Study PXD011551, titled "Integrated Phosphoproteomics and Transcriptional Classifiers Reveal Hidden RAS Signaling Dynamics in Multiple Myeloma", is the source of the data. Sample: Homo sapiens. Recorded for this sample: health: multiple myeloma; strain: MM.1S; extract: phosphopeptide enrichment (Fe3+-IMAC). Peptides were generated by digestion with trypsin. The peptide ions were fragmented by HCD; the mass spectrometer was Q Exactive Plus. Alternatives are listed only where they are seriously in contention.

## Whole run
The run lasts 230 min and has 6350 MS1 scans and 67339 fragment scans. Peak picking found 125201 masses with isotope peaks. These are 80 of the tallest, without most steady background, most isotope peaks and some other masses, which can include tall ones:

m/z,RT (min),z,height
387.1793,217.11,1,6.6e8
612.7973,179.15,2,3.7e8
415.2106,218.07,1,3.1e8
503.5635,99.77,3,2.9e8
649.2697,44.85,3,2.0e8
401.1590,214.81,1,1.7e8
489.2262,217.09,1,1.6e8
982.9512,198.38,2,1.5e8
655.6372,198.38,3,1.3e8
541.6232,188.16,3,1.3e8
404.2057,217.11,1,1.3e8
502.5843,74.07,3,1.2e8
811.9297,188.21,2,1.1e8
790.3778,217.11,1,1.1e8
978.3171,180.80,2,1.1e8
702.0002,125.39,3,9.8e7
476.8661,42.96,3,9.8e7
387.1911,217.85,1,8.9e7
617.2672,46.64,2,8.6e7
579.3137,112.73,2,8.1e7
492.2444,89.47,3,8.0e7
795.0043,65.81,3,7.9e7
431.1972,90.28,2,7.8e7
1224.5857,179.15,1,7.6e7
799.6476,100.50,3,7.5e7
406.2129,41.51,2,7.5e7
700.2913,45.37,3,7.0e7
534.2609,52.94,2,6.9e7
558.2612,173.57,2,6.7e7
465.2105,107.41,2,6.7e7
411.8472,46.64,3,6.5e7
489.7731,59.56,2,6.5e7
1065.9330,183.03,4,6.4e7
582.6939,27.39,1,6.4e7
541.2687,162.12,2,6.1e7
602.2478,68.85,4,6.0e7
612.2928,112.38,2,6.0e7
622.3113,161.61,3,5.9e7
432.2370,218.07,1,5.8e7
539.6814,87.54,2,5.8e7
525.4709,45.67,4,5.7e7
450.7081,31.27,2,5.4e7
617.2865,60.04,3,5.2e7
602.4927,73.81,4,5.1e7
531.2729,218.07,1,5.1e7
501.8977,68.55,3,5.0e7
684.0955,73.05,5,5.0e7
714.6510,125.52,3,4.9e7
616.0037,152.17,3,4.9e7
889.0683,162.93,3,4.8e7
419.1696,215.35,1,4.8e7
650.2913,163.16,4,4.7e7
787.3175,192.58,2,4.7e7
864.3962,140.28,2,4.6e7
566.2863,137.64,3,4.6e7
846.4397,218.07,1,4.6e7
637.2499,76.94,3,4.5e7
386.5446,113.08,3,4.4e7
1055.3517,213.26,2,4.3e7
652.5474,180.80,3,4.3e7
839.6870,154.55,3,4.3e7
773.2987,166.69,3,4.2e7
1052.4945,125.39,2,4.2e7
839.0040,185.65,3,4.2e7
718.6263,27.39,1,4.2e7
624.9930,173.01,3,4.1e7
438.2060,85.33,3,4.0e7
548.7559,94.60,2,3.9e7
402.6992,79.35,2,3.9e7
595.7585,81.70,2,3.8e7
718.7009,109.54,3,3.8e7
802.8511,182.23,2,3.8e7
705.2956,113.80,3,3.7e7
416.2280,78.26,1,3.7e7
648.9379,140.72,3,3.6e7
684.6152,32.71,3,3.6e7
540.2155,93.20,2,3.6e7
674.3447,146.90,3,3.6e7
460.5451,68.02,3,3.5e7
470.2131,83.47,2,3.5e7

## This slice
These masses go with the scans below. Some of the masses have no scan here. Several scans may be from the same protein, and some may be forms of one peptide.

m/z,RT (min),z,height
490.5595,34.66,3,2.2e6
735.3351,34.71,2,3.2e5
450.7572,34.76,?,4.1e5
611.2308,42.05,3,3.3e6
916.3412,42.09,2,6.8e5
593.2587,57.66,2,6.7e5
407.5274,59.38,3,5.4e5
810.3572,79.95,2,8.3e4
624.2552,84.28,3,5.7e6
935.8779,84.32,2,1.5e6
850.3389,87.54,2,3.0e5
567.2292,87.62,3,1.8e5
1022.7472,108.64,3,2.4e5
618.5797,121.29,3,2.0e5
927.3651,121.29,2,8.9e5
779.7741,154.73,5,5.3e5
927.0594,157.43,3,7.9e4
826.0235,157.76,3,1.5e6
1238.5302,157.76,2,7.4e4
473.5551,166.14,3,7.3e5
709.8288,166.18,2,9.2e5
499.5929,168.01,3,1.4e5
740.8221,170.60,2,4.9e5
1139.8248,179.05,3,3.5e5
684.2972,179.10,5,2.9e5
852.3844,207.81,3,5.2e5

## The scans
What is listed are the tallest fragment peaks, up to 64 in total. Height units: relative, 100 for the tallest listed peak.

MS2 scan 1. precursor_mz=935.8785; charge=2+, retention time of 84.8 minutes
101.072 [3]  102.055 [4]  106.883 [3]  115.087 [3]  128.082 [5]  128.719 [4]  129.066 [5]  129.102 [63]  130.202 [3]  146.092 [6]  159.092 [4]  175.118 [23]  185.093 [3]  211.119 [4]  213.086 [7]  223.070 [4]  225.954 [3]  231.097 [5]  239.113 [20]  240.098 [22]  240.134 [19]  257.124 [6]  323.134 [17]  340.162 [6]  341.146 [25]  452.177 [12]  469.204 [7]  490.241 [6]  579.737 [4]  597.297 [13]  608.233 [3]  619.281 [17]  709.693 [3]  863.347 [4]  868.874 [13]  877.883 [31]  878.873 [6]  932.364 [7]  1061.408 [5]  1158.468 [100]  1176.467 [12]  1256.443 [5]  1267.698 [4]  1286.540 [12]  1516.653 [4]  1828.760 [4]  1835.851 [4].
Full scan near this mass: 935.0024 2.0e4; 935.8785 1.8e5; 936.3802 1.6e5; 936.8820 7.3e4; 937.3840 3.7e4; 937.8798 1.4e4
Peak annotations:
* 175.12 = y1
* 490.24 = y3
* 619.28 = y4
* 863.35 = y6
* 1256.44 = y9
* 257.12 = b2
* 932.36 = y7-H3PO4
* 1061.41 = y8-H3PO4
* 1158.47 = y9-H3PO4
* 579.74 = y9-H3PO4^2
* 1516.65 = y12-H3PO4
* 239.11 = b2-H2O
* 240.10 = b2-NH3
* 340.16 = b3-H2O
* 341.15 = b3-NH3
* 469.20 = b4-H2O
* 597.30 = b5-H2O
* 101.07 = a1
* 213.09 = internal-TE-H2O
* 231.10 = internal-TE
* 102.06 = immonium E
* 159.09 = immonium W
Interpretation: QQTEKPES[Phospho]EDEWER 99%

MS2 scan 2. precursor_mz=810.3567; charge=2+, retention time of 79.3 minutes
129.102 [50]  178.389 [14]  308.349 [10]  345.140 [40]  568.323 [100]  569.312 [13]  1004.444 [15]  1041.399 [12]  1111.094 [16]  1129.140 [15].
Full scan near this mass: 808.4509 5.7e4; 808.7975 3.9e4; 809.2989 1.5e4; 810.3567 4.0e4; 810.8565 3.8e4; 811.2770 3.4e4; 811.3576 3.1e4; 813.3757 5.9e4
Peak annotations:
* 568.32 = y5
* 1004.44 = y9
* 345.14 = b3
Interpretation: TQDPSSPGTT[Phospho]PPQAR 35%; alternatively TQDPSS[Phospho]PGTTPPQAR 10%; alternatively TQDPSSPGT[Phospho]TPPQAR 10%; alternatively something unlisted 45%
The peaks do not settle the modification site.

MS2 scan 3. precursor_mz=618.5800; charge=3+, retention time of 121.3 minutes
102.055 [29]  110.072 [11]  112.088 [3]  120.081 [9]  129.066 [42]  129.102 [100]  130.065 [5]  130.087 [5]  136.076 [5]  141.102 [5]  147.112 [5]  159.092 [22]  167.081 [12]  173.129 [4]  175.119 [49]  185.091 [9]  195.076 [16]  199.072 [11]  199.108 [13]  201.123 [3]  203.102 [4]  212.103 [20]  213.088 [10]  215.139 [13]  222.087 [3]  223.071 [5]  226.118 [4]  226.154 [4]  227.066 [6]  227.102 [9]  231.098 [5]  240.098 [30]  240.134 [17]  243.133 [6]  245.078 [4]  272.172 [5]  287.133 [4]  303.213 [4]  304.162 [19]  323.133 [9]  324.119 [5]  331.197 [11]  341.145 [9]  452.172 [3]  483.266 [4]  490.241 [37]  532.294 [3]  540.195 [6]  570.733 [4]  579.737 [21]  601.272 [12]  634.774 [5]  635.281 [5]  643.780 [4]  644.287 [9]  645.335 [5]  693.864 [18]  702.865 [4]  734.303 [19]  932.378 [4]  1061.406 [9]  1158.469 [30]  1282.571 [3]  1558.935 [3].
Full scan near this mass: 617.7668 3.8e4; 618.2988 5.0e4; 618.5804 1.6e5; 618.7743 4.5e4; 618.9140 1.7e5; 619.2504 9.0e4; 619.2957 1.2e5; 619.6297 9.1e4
Relative to scan 1, this peptide measures about 17.02 Da lighter. The peaks in common include scan 1's y1 and y3. Moved by the same mass: that scan's b2 to 240.10.
Peak annotations:
* 175.12 = y1
* 304.16 = y2
* 490.24 = y3
* 734.30 = y5
* 240.10 = b2
* 341.15 = b3
* 287.13 = y2-NH3
* 601.27 = y4-H2O
* 932.38 = y7-H3PO4
* 1061.41 = y8-H3PO4
* 1158.47 = y9-H3PO4
* 579.74 = y9-H3PO4^2
* 643.78 = y10-H3PO4^2
* 222.09 = b2-H2O
* 223.07 = b2-NH3
* 323.13 = b3-H2O
* 324.12 = b3-NH3
* 452.17 = b4-H2O
* 212.10 = a2
* 199.11 = internal-PE-CO
* 203.10 = internal-TE-CO
* 213.09 = internal-TE-H2O
* 226.15 = internal-KP
* 227.07 = internal-ED-H2O
* 227.10 = internal-PE
* 231.10 = internal-TE
* 245.08 = internal-ED
* 102.06 = immonium E
* 112.09 = immonium R-NH3
* 159.09 = immonium W
Interpretation: [Gln->pyro-Glu]-QQTEKPES[Phospho]EDEWER 99%

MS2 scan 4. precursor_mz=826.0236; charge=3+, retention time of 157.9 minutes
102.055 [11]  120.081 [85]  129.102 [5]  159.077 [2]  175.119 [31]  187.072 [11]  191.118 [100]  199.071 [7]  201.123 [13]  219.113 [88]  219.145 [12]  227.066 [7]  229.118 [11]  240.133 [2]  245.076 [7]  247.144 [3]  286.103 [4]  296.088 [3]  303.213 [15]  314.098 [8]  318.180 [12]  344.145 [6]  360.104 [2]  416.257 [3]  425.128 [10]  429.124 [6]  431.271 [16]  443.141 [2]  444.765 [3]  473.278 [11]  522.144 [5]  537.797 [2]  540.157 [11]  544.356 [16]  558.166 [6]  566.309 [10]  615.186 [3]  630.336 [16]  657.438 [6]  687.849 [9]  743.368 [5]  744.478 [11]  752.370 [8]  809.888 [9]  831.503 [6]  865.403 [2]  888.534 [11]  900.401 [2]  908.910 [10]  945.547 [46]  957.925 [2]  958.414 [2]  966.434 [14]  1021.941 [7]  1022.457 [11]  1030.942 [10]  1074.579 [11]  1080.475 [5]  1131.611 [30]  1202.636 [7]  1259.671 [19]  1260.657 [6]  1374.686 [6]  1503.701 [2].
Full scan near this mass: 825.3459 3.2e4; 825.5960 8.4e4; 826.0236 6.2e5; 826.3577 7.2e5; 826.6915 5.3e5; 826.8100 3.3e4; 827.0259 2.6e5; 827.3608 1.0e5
Peak annotations:
* 175.12 = y1
* 303.21 = y2
* 431.27 = y3
* 544.36 = y4
* 657.44 = y5
* 744.48 = y6
* 831.50 = y7
* 416.26 = y7^2
* 888.53 = y8
* 444.77 = y8^2
* 945.55 = y9
* 473.28 = y9^2
* 1074.58 = y10
* 537.80 = y10^2
* 1131.61 = y11
* 566.31 = y11^2
* 1202.64 = y12
* 1259.67 = y13
* 630.34 = y13^2
* 1374.69 = y14
* 687.85 = y14^2
* 752.37 = y15^2
* 809.89 = y16^2
* 219.11 = b2
* 318.18 = b3
* 743.37 = y15-H2O^2
* 865.40 = y17-H2O^2
* 908.91 = y18-H3PO4^2
* 966.43 = y19-H3PO4^2
* 1030.94 = y20-H3PO4^2
* 1080.48 = y21-H3PO4^2
* 191.12 = a2
* 159.08 = internal-GE-CO
* 187.07 = internal-GE
* 201.12 = internal-SL
* 227.07 = internal-ED-H2O
* 229.12 = internal-VE
* 245.08 = internal-ED
* 247.14 = internal-FV
* 344.15 = internal-VED
* 360.10 = internal-DED
* 102.06 = immonium E
* 120.08 = immonium F
Interpretation: AFVEDS[Phospho]EDEDGAGEGGSSLLQKR 99%

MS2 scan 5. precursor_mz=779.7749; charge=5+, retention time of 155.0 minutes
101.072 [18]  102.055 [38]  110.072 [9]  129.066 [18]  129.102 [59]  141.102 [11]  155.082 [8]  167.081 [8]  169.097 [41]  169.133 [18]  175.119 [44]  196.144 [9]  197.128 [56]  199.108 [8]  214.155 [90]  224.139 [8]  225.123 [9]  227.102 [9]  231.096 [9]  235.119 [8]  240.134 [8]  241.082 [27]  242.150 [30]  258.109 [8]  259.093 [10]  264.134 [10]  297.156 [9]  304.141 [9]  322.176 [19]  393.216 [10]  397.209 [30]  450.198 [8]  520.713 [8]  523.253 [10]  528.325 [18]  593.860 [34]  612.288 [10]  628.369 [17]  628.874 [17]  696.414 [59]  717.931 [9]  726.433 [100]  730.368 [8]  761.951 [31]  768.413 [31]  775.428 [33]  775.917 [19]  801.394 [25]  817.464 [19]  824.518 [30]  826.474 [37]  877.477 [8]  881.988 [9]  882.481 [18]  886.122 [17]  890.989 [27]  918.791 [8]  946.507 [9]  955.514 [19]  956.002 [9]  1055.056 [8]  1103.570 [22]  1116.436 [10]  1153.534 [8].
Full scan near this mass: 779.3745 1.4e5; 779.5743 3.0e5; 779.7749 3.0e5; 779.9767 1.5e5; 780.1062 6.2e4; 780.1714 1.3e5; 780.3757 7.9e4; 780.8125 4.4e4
Peak annotations:
* 175.12 = y1
* 528.33 = y4
* 696.41 = y6
* 824.52 = y7
* 593.86 = y10^2
* 775.43 = y13^2
* 242.15 = b2
* 628.37 = y11-H3PO4^2
* 726.43 = y13-H3PO4^2
* 761.95 = y14-H3PO4^2
* 826.47 = y15-H3PO4^2
* 890.99 = y16-H3PO4^2
* 955.51 = y17-H3PO4^2
* 1055.06 = y19-H3PO4^2
* 224.14 = b2-H2O
* 225.12 = b2-NH3
* 322.18 = b3-NH3
* 393.22 = b4-NH3
* 877.48 = b9-H2O
* 101.07 = a1
* 214.16 = a2
* 141.10 = internal-PA-CO
* 155.08 = internal-GP
* 169.10 = internal-PA
* 169.13 = internal-PV-CO
* 197.13 = internal-PV
* 199.11 = internal-PE-CO
* 227.10 = internal-PE
* 231.10 = internal-EE-CO
* 235.12 = internal-PH
* 241.08 = internal-EE-H2O
* 258.11 = internal-QE
* 259.09 = internal-EE
* 297.16 = internal-PAQ
* 397.21 = internal-PALD
* 523.25 = internal-PPAQE
* 102.06 = immonium E
* 110.07 = immonium H
* 628.87 = y11-H3PO4^2 isotope
Interpretation: QLPALDGSLM[Oxidation]GPES[Phospho]PPAQEEEAPVS[Phospho]PHKKPAPQKR via the M+2 peak 70%; alternatively QLPALDGS[Phospho]LM[Oxidation]GPESPPAQEEEAPVS[Phospho]PHKKPAPQKR via the M+2 peak 20%
The peaks do not settle the modification site.

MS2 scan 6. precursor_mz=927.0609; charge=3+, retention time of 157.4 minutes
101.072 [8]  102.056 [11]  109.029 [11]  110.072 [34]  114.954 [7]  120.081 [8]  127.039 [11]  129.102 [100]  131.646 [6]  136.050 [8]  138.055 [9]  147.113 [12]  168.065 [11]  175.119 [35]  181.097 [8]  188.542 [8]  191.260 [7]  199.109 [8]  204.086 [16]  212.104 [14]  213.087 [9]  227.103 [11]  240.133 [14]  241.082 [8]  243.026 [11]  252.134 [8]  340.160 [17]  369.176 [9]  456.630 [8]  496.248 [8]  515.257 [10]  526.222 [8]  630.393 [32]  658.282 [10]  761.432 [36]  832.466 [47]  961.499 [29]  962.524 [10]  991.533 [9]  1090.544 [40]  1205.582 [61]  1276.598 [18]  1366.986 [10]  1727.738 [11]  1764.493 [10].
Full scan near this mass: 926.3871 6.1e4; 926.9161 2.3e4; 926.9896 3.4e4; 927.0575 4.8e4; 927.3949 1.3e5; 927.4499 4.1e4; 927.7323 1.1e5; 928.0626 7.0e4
Peak annotations:
* 175.12 = y1
* 630.39 = y5
* 761.43 = y6
* 832.47 = y7
* 961.50 = y8
* 1090.54 = y9
* 1205.58 = y10
* 1276.60 = y11
* 240.13 = b2-H2O
* 102.06 = a1
* 212.10 = internal-PN
* 213.09 = internal-DP
* 340.16 = internal-PNQ
* 526.22 = internal-PNQAD
* 101.07 = immonium Q
* 110.07 = immonium H
Interpretation: EKDS[Phospho]PHM[Oxidation]QDPNQADEEAMTQIIR 90%

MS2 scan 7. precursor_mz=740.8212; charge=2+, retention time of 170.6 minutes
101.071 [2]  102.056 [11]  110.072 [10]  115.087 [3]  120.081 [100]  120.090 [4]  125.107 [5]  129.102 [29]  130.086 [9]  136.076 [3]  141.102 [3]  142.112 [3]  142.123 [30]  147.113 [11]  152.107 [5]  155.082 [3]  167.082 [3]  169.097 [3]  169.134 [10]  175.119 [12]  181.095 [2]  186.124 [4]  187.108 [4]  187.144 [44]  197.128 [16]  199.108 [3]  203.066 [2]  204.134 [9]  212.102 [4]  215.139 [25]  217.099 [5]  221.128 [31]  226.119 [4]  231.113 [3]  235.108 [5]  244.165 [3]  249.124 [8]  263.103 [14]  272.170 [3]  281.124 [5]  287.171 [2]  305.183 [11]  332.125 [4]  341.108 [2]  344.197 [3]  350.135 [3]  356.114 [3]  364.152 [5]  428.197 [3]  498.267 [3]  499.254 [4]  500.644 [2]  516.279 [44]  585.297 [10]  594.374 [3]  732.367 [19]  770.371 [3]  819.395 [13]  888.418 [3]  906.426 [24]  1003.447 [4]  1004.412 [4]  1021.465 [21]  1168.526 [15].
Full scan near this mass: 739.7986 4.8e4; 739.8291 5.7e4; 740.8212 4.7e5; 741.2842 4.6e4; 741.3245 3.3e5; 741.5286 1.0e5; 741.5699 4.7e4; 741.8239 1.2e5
Peak annotations:
* 147.11 = y1
* 204.13 = y2
* 305.18 = y3
* 516.28 = y5
* 1004.41 = y9
* 215.14 = b2
* 129.10 = y1-H2O
* 130.09 = y1-NH3
* 186.12 = y2-H2O
* 187.11 = y2-NH3
* 287.17 = y3-H2O
* 498.27 = y5-H2O
* 499.25 = y5-NH3
* 585.30 = y6-H3PO4
* 732.37 = y7-H3PO4
* 819.40 = y8-H3PO4
* 906.43 = y9-H3PO4
* 1021.47 = y10-H3PO4
* 1168.53 = y11-H3PO4
* 197.13 = b2-H2O
* 344.20 = b3-H2O
* 187.14 = a2
* 203.07 = internal-DS
* 212.10 = internal-PN
* 217.10 = internal-SF-H2O
* 221.13 = internal-TF-CO
* 231.11 = internal-TF-H2O
* 235.11 = internal-SF
* 249.12 = internal-TF
* 263.10 = internal-FD
* 332.13 = internal-FDS-H2O
* 350.14 = internal-FDS
* 364.15 = internal-TFD
* 120.08 = immonium F
Interpretation: LTFDSSFS[Phospho]PNTGK 98%

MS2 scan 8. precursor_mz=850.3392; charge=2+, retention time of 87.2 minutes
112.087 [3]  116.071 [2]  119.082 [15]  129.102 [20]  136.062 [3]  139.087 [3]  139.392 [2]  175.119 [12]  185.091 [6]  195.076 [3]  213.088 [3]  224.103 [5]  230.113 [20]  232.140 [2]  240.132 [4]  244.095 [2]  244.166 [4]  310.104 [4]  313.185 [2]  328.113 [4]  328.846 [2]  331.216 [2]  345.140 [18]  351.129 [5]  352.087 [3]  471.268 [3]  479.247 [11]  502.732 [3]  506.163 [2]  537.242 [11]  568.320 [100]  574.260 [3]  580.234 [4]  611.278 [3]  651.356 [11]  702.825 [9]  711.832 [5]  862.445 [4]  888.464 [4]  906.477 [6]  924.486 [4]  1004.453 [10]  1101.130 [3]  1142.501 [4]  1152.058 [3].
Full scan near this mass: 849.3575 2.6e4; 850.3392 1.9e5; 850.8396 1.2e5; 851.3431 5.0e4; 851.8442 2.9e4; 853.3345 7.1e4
Peak annotations:
* 175.12 = y1
* 471.27 = y4
* 568.32 = y5
* 1004.45 = y9
* 502.73 = y9^2
* 230.11 = b2
* 345.14 = b3
* 651.36 = y6-H3PO4
* 906.48 = y9-H3PO4
* 537.24 = y10-H3PO4^2
* 213.09 = b2-NH3
* 328.11 = b3-NH3
* 185.09 = internal-PS
* 244.10 = internal-QD
* 506.16 = internal-PSS[Phospho]PG
* 112.09 = immonium R-NH3
Interpretation: TQDPSS[Phospho]PGTT[Phospho]PPQAR 95%

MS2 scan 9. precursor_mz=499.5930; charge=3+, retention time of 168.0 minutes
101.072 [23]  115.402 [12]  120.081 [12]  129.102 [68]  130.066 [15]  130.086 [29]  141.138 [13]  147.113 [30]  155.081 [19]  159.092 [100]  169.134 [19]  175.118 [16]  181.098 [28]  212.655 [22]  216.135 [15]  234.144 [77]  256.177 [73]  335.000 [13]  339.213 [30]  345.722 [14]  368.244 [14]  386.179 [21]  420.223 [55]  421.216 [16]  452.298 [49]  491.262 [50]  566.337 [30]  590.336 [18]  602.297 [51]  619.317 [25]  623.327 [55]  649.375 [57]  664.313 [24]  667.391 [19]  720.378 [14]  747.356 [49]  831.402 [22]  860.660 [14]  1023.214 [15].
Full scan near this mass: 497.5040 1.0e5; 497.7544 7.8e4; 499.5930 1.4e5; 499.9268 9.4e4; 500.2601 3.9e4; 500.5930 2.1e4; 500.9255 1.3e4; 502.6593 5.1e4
Peak annotations:
* 147.11 = y1
* 234.14 = y2
* 420.22 = y3
* 491.26 = y4
* 619.32 = y5
* 256.18 = b2
* 664.31 = b5
* 129.10 = y1-H2O
* 130.09 = y1-NH3
* 216.14 = y2-H2O
* 602.30 = y5-NH3
* 120.08 = b2-NH3^2
* 339.21 = b3-H3PO4
* 452.30 = b4-H3PO4
* 566.34 = b5-H3PO4
* 667.39 = b6-H3PO4
* 747.36 = b6-H2O
* 386.18 = internal-QAW
* 101.07 = immonium Q
* 159.09 = immonium W
Interpretation: RVT[Phospho]LNTLQAWSK 99%

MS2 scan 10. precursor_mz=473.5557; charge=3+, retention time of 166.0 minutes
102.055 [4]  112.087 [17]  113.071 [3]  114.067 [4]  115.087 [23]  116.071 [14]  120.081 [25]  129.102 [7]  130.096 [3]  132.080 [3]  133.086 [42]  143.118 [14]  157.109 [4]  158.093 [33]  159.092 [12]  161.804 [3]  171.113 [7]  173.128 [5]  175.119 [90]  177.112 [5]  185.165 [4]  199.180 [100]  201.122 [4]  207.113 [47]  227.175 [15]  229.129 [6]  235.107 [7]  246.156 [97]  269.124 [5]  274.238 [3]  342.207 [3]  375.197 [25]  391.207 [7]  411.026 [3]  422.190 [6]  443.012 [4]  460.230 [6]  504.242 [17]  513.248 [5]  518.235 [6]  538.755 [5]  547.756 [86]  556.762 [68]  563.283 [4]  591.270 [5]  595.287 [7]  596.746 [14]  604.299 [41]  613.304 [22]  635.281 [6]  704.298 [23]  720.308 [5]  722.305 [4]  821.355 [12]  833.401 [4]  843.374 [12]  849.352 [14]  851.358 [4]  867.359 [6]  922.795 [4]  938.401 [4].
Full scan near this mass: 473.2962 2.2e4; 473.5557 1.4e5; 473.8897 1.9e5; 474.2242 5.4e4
Peak annotations:
* 175.12 = y1
* 246.16 = y2
* 375.20 = y3
* 504.24 = y4
* 635.28 = y5
* 513.25 = y8^2
* 596.75 = y9^2
* 227.18 = b2
* 157.11 = y1-H2O
* 158.09 = y1-NH3
* 229.13 = y2-NH3
* 704.30 = y6-H2O
* 547.76 = y9-H3PO4^2
* 604.30 = y10-H3PO4^2
* 199.18 = a2
* 391.21 = internal-FRS
* 102.06 = immonium E
* 112.09 = immonium R-NH3
* 120.08 = immonium F
Interpretation: LLS[Phospho]FRSMEEAR 95%

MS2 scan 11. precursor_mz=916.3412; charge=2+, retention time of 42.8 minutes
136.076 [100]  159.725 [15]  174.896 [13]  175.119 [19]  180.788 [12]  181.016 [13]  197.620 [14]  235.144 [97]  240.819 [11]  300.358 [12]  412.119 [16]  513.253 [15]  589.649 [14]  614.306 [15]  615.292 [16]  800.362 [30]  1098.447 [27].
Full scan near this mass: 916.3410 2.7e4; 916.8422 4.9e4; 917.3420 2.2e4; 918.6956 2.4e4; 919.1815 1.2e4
Peak annotations:
* 175.12 = y1
* 513.25 = y4
* 614.31 = y5
* 800.36 = y7
* 1098.45 = y10-H3PO4
* 235.14 = a2
* 136.08 = immonium Y
Interpretation: YVDEENS[Phospho]DGETSNHR 90%

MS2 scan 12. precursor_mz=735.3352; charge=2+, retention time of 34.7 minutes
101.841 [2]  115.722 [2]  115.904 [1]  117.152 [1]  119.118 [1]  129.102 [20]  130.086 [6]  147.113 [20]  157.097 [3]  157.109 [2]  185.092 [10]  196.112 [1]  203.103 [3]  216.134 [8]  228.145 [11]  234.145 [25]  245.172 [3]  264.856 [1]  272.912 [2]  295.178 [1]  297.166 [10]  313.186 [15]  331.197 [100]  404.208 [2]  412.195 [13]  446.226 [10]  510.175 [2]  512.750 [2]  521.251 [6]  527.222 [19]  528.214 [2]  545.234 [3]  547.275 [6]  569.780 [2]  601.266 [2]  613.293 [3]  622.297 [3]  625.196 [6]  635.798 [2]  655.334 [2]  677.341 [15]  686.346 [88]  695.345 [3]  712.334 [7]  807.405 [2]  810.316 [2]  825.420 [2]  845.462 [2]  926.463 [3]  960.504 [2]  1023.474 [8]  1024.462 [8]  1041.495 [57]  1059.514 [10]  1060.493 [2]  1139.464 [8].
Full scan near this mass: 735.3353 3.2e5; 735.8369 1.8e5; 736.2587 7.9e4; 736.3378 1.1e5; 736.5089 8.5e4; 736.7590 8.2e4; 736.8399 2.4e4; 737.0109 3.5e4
Peak annotations:
* 147.11 = y1
* 234.15 = y2
* 331.20 = y3
* 446.23 = y4
* 547.28 = y5
* 845.46 = y8
* 960.50 = y9
* 228.15 = b2
* 510.18 = b4
* 625.20 = b5
* 810.32 = b7
* 1024.46 = b9
* 1139.46 = b10
* 129.10 = y1-H2O
* 130.09 = y1-NH3
* 216.13 = y2-H2O
* 313.19 = y3-H2O
* 297.17 = b3-H3PO4
* 412.20 = b4-H3PO4
* 527.22 = b5-H3PO4
* 712.33 = b7-H3PO4
* 825.42 = b8-H3PO4
* 926.46 = b9-H3PO4
* 1041.50 = b10-H3PO4
* 521.25 = b10-H3PO4^2
* 569.78 = b11-H3PO4^2
* 613.29 = b12-H3PO4^2
* 686.35 = precursor-H3PO4^2
* 157.10 = internal-PS-CO
* 185.09 = internal-PS
Interpretation: RAS[Phospho]DDGKLTDPSK 99%

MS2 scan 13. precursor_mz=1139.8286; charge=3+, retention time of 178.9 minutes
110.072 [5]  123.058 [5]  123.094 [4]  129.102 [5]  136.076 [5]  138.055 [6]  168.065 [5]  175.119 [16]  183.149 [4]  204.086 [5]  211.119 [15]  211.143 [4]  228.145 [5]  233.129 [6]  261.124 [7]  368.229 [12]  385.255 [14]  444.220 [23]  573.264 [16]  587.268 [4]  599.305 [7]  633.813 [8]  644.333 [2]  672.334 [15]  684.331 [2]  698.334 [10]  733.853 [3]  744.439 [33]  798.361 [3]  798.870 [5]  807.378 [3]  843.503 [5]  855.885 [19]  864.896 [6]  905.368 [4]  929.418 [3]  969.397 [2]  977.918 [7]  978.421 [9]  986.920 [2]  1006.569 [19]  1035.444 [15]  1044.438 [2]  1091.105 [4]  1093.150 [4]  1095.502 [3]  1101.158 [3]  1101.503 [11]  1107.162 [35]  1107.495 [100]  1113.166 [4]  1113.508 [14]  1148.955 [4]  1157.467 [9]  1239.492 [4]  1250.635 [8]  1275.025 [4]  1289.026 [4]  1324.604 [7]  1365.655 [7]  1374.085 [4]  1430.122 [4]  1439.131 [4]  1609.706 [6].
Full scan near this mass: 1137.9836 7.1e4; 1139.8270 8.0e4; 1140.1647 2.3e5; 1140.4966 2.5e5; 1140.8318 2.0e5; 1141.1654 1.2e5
Peak annotations:
* 175.12 = y1
* 385.26 = y3
* 744.44 = y6
* 843.50 = y7
* 1006.57 = y8
* 1250.64 = y10
* 1365.66 = y11
* 228.15 = b2
* 444.22 = b4
* 573.26 = b5
* 672.33 = b6
* 599.31 = b12^2
* 969.40 = b18^2
* 1148.96 = b21^2
* 368.23 = y3-NH3
* 1324.60 = y24-H3PO4^2
* 211.12 = b2-NH3
* 633.81 = b13-H3PO4^2
* 698.33 = b14-H3PO4^2
* 733.85 = b15-H3PO4^2
* 798.36 = b16-H3PO4^2
* 855.89 = b17-H3PO4^2
* 977.92 = b19-H3PO4^2
* 1035.44 = b20-H3PO4^2
* 1157.47 = b22-H3PO4^2
* 644.33 = a6
* 1107.16 = precursor-H3PO4^3
* 183.15 = internal-PL-CO
* 211.14 = internal-PL
* 233.13 = internal-PY-CO
* 261.12 = internal-PY
* 136.08 = immonium Y
* 798.87 = b16-H3PO4^2 isotope
* 978.42 = b19-H3PO4^2 isotope
* 1107.50 = precursor-H3PO4^3 isotope
Interpretation: ARTDEVPAGGSRS[Phospho]EAEDEDDEDYVPYVPLR 85%; alternatively ARTDEVPAGGS[Phospho]RSEAEDEDDEDYVPYVPLR 10%
The peaks do not settle the modification site.

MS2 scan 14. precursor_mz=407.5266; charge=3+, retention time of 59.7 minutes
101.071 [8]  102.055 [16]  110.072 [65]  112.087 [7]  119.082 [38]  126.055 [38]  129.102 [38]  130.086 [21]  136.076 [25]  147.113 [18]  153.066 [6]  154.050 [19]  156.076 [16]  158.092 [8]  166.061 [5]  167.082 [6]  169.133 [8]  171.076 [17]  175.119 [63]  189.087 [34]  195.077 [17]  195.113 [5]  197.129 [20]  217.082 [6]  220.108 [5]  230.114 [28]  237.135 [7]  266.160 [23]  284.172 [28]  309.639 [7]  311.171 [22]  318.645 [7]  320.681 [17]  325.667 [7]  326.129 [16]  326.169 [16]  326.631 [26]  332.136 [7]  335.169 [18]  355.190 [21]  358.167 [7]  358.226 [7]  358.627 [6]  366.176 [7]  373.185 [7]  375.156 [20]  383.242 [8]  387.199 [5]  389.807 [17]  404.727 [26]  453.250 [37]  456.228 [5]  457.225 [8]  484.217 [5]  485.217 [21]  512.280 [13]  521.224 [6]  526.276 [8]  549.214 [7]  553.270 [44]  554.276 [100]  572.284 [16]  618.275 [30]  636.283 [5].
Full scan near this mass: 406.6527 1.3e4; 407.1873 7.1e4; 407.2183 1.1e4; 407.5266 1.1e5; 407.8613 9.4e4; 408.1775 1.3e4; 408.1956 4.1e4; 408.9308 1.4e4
Peak annotations: -
Interpretation: no peptide assigned

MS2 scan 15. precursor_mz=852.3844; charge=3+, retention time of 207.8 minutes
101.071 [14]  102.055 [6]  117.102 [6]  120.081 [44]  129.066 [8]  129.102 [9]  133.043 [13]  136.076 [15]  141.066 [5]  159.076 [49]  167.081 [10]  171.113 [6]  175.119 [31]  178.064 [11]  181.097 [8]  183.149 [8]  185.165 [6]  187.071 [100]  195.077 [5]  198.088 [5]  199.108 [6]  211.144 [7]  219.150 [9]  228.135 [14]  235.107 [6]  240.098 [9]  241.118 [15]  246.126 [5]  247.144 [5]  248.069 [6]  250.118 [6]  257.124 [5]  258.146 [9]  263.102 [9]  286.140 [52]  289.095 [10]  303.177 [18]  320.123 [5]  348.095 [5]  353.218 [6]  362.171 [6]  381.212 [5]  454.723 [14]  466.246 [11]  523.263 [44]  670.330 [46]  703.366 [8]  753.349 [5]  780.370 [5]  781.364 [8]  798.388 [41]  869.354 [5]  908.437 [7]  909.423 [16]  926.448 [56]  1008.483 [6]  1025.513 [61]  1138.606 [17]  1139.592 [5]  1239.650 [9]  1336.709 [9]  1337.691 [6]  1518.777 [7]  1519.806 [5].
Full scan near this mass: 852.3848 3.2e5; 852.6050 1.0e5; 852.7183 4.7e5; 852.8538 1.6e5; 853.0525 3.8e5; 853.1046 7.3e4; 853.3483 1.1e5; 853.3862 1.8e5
Peak annotations:
* 175.12 = y1
* 303.18 = y2
* 466.25 = y3
* 523.26 = y4
* 670.33 = y5
* 798.39 = y6
* 926.45 = y7
* 1025.51 = y8
* 1138.61 = y9
* 1239.65 = y10
* 1336.71 = y11
* 187.07 = b2
* 286.14 = b3
* 781.36 = y6-NH3
* 909.42 = y7-NH3
* 1008.48 = y8-NH3
* 703.37 = y12-H3PO4^2
* 159.08 = a2
* 258.15 = a3
* 171.11 = internal-AV
* 181.10 = internal-PT-H2O
* 199.11 = internal-PT
* 219.15 = internal-VF-CO
* 228.14 = internal-VQ
* 235.11 = internal-FD-CO
* 247.14 = internal-VF
* 248.07 = internal-SC[Carbamidomethyl]
* 257.12 = internal-QQ
* 263.10 = internal-FD
* 320.12 = internal-FDG
* 362.17 = internal-VFD
* 101.07 = immonium Q
* 120.08 = immonium F
* 133.04 = immonium C(cam)
* 136.08 = immonium Y
Interpretation: DAVFDGSSC[Carbamidomethyl]IS[Phospho]PTIVQQFGYQR 90%

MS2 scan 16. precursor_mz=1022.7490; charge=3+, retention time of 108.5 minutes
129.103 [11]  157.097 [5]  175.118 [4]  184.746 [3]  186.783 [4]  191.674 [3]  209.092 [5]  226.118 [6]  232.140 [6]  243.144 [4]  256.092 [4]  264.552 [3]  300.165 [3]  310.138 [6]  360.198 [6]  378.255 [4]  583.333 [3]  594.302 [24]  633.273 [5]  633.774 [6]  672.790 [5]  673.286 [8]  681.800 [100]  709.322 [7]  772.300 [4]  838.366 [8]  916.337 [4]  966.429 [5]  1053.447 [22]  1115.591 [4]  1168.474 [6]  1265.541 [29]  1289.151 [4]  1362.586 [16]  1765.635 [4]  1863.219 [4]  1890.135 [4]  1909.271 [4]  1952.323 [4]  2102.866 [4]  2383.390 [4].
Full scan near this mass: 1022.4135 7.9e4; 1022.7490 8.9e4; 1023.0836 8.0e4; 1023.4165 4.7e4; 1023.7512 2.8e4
Peak annotations:
* 175.12 = y1
* 232.14 = y2
* 360.20 = y3
* 594.30 = y5
* 709.32 = y6
* 838.37 = y7
* 966.43 = y8
* 1053.45 = y9
* 1168.47 = y10
* 1265.54 = y11
* 633.27 = y11^2
* 1362.59 = y12
* 681.80 = y12^2
* 243.14 = b2
* 300.17 = b3
* 672.79 = y12-H2O^2
* 226.12 = b2-NH3
* 673.29 = b7-NH3
* 310.14 = internal-PPD
* 633.77 = y11^2 isotope
Interpretation: NKGTSDSSSGNVSEGES[Phospho]PPDSQEDSFQGR via the M+1 peak 30%; alternatively NKGTSDSSSGNVS[Phospho]EGESPPDSQEDSFQGR via the M+1 peak 15%; alternatively NKGTS[Phospho]DSSSGNVSEGESPPDSQEDSFQGR via the M+1 peak 10%; alternatively NKGTSDSS[Phospho]SGNVSEGESPPDSQEDSFQGR via the M+1 peak 10%; alternatively something unlisted 35%
The peaks do not settle the modification site.

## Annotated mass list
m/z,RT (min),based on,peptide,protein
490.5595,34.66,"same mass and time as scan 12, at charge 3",RAS[Phospho]DDGKLTDPSK,RAF1
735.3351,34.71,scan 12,RAS[Phospho]DDGKLTDPSK,RAF1
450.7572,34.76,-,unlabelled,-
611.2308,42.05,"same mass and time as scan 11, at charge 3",YVDEENS[Phospho]DGETSNHR,KRI1
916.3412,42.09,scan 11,YVDEENS[Phospho]DGETSNHR,KRI1
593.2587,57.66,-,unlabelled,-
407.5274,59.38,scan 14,unlabelled,-
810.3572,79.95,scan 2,TQDPSSPGTT[Phospho]PPQAR (only a guess),"CHAF1B, if the peptide is right"
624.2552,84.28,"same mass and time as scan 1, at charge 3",QQTEKPES[Phospho]EDEWER,DHX16
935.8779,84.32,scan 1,QQTEKPES[Phospho]EDEWER,DHX16
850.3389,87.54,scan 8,TQDPSS[Phospho]PGTT[Phospho]PPQAR,CHAF1B
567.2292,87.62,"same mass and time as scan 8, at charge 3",TQDPSS[Phospho]PGTT[Phospho]PPQAR,CHAF1B
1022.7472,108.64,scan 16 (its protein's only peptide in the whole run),NKGTSDSSSGNVSEGES[Phospho]PPDSQEDSFQGR via the M+1 peak (only a guess),"PHF10, if the peptide is right (rests on one peptide)"
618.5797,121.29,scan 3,[Gln->pyro-Glu]-QQTEKPES[Phospho]EDEWER,DHX16
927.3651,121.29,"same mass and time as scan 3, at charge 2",[Gln->pyro-Glu]-QQTEKPES[Phospho]EDEWER,DHX16
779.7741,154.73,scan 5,QLPALDGSLM[Oxidation]GPES[Phospho]PPAQEEEAPVS[Phospho]PHKKPAPQKR via the M+2 peak (site uncertain),KRI1
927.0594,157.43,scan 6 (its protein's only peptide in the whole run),EKDS[Phospho]PHM[Oxidation]QDPNQADEEAMTQIIR,NFYA (rests on one peptide)
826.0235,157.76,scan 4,AFVEDS[Phospho]EDEDGAGEGGSSLLQKR,KRI1
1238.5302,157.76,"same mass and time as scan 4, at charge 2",AFVEDS[Phospho]EDEDGAGEGGSSLLQKR,KRI1
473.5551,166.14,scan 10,LLS[Phospho]FRSMEEAR,ZZEF1
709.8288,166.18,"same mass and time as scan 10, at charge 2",LLS[Phospho]FRSMEEAR,ZZEF1
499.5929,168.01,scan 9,RVT[Phospho]LNTLQAWSK,CHAF1B
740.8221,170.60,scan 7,LTFDSSFS[Phospho]PNTGK,VDAC1
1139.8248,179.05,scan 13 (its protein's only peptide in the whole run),ARTDEVPAGGSRS[Phospho]EAEDEDDEDYVPYVPLR (site uncertain),DDX41 (rests on one peptide)
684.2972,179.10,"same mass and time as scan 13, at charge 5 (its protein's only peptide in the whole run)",ARTDEVPAGGSRS[Phospho]EAEDEDDEDYVPYVPLR (site uncertain),DDX41 (rests on one peptide)
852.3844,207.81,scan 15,DAVFDGSSC[Carbamidomethyl]IS[Phospho]PTIVQQFGYQR,RAF1

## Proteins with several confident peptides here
- Scans 4, 5 and 11: 3 peptides of Protein KRI1 homolog (KRI1, Q8N9T8). These scans cover residues 130-144, 166-188 and 615-649 of its 703 residues.
- Scans 8 and 9: 2 peptides of Chromatin assembly factor 1 subunit B (CHAF1B, Q13112). These scans cover residues 424-438 and 483-494 of its 559 residues. Scan 2 may belong here too.
- Scans 12 and 15: 2 peptides of RAF proto-oncogene serine/threonine-protein kinase (RAF1, P04049). These scans cover residues 19-53 of its 648 residues.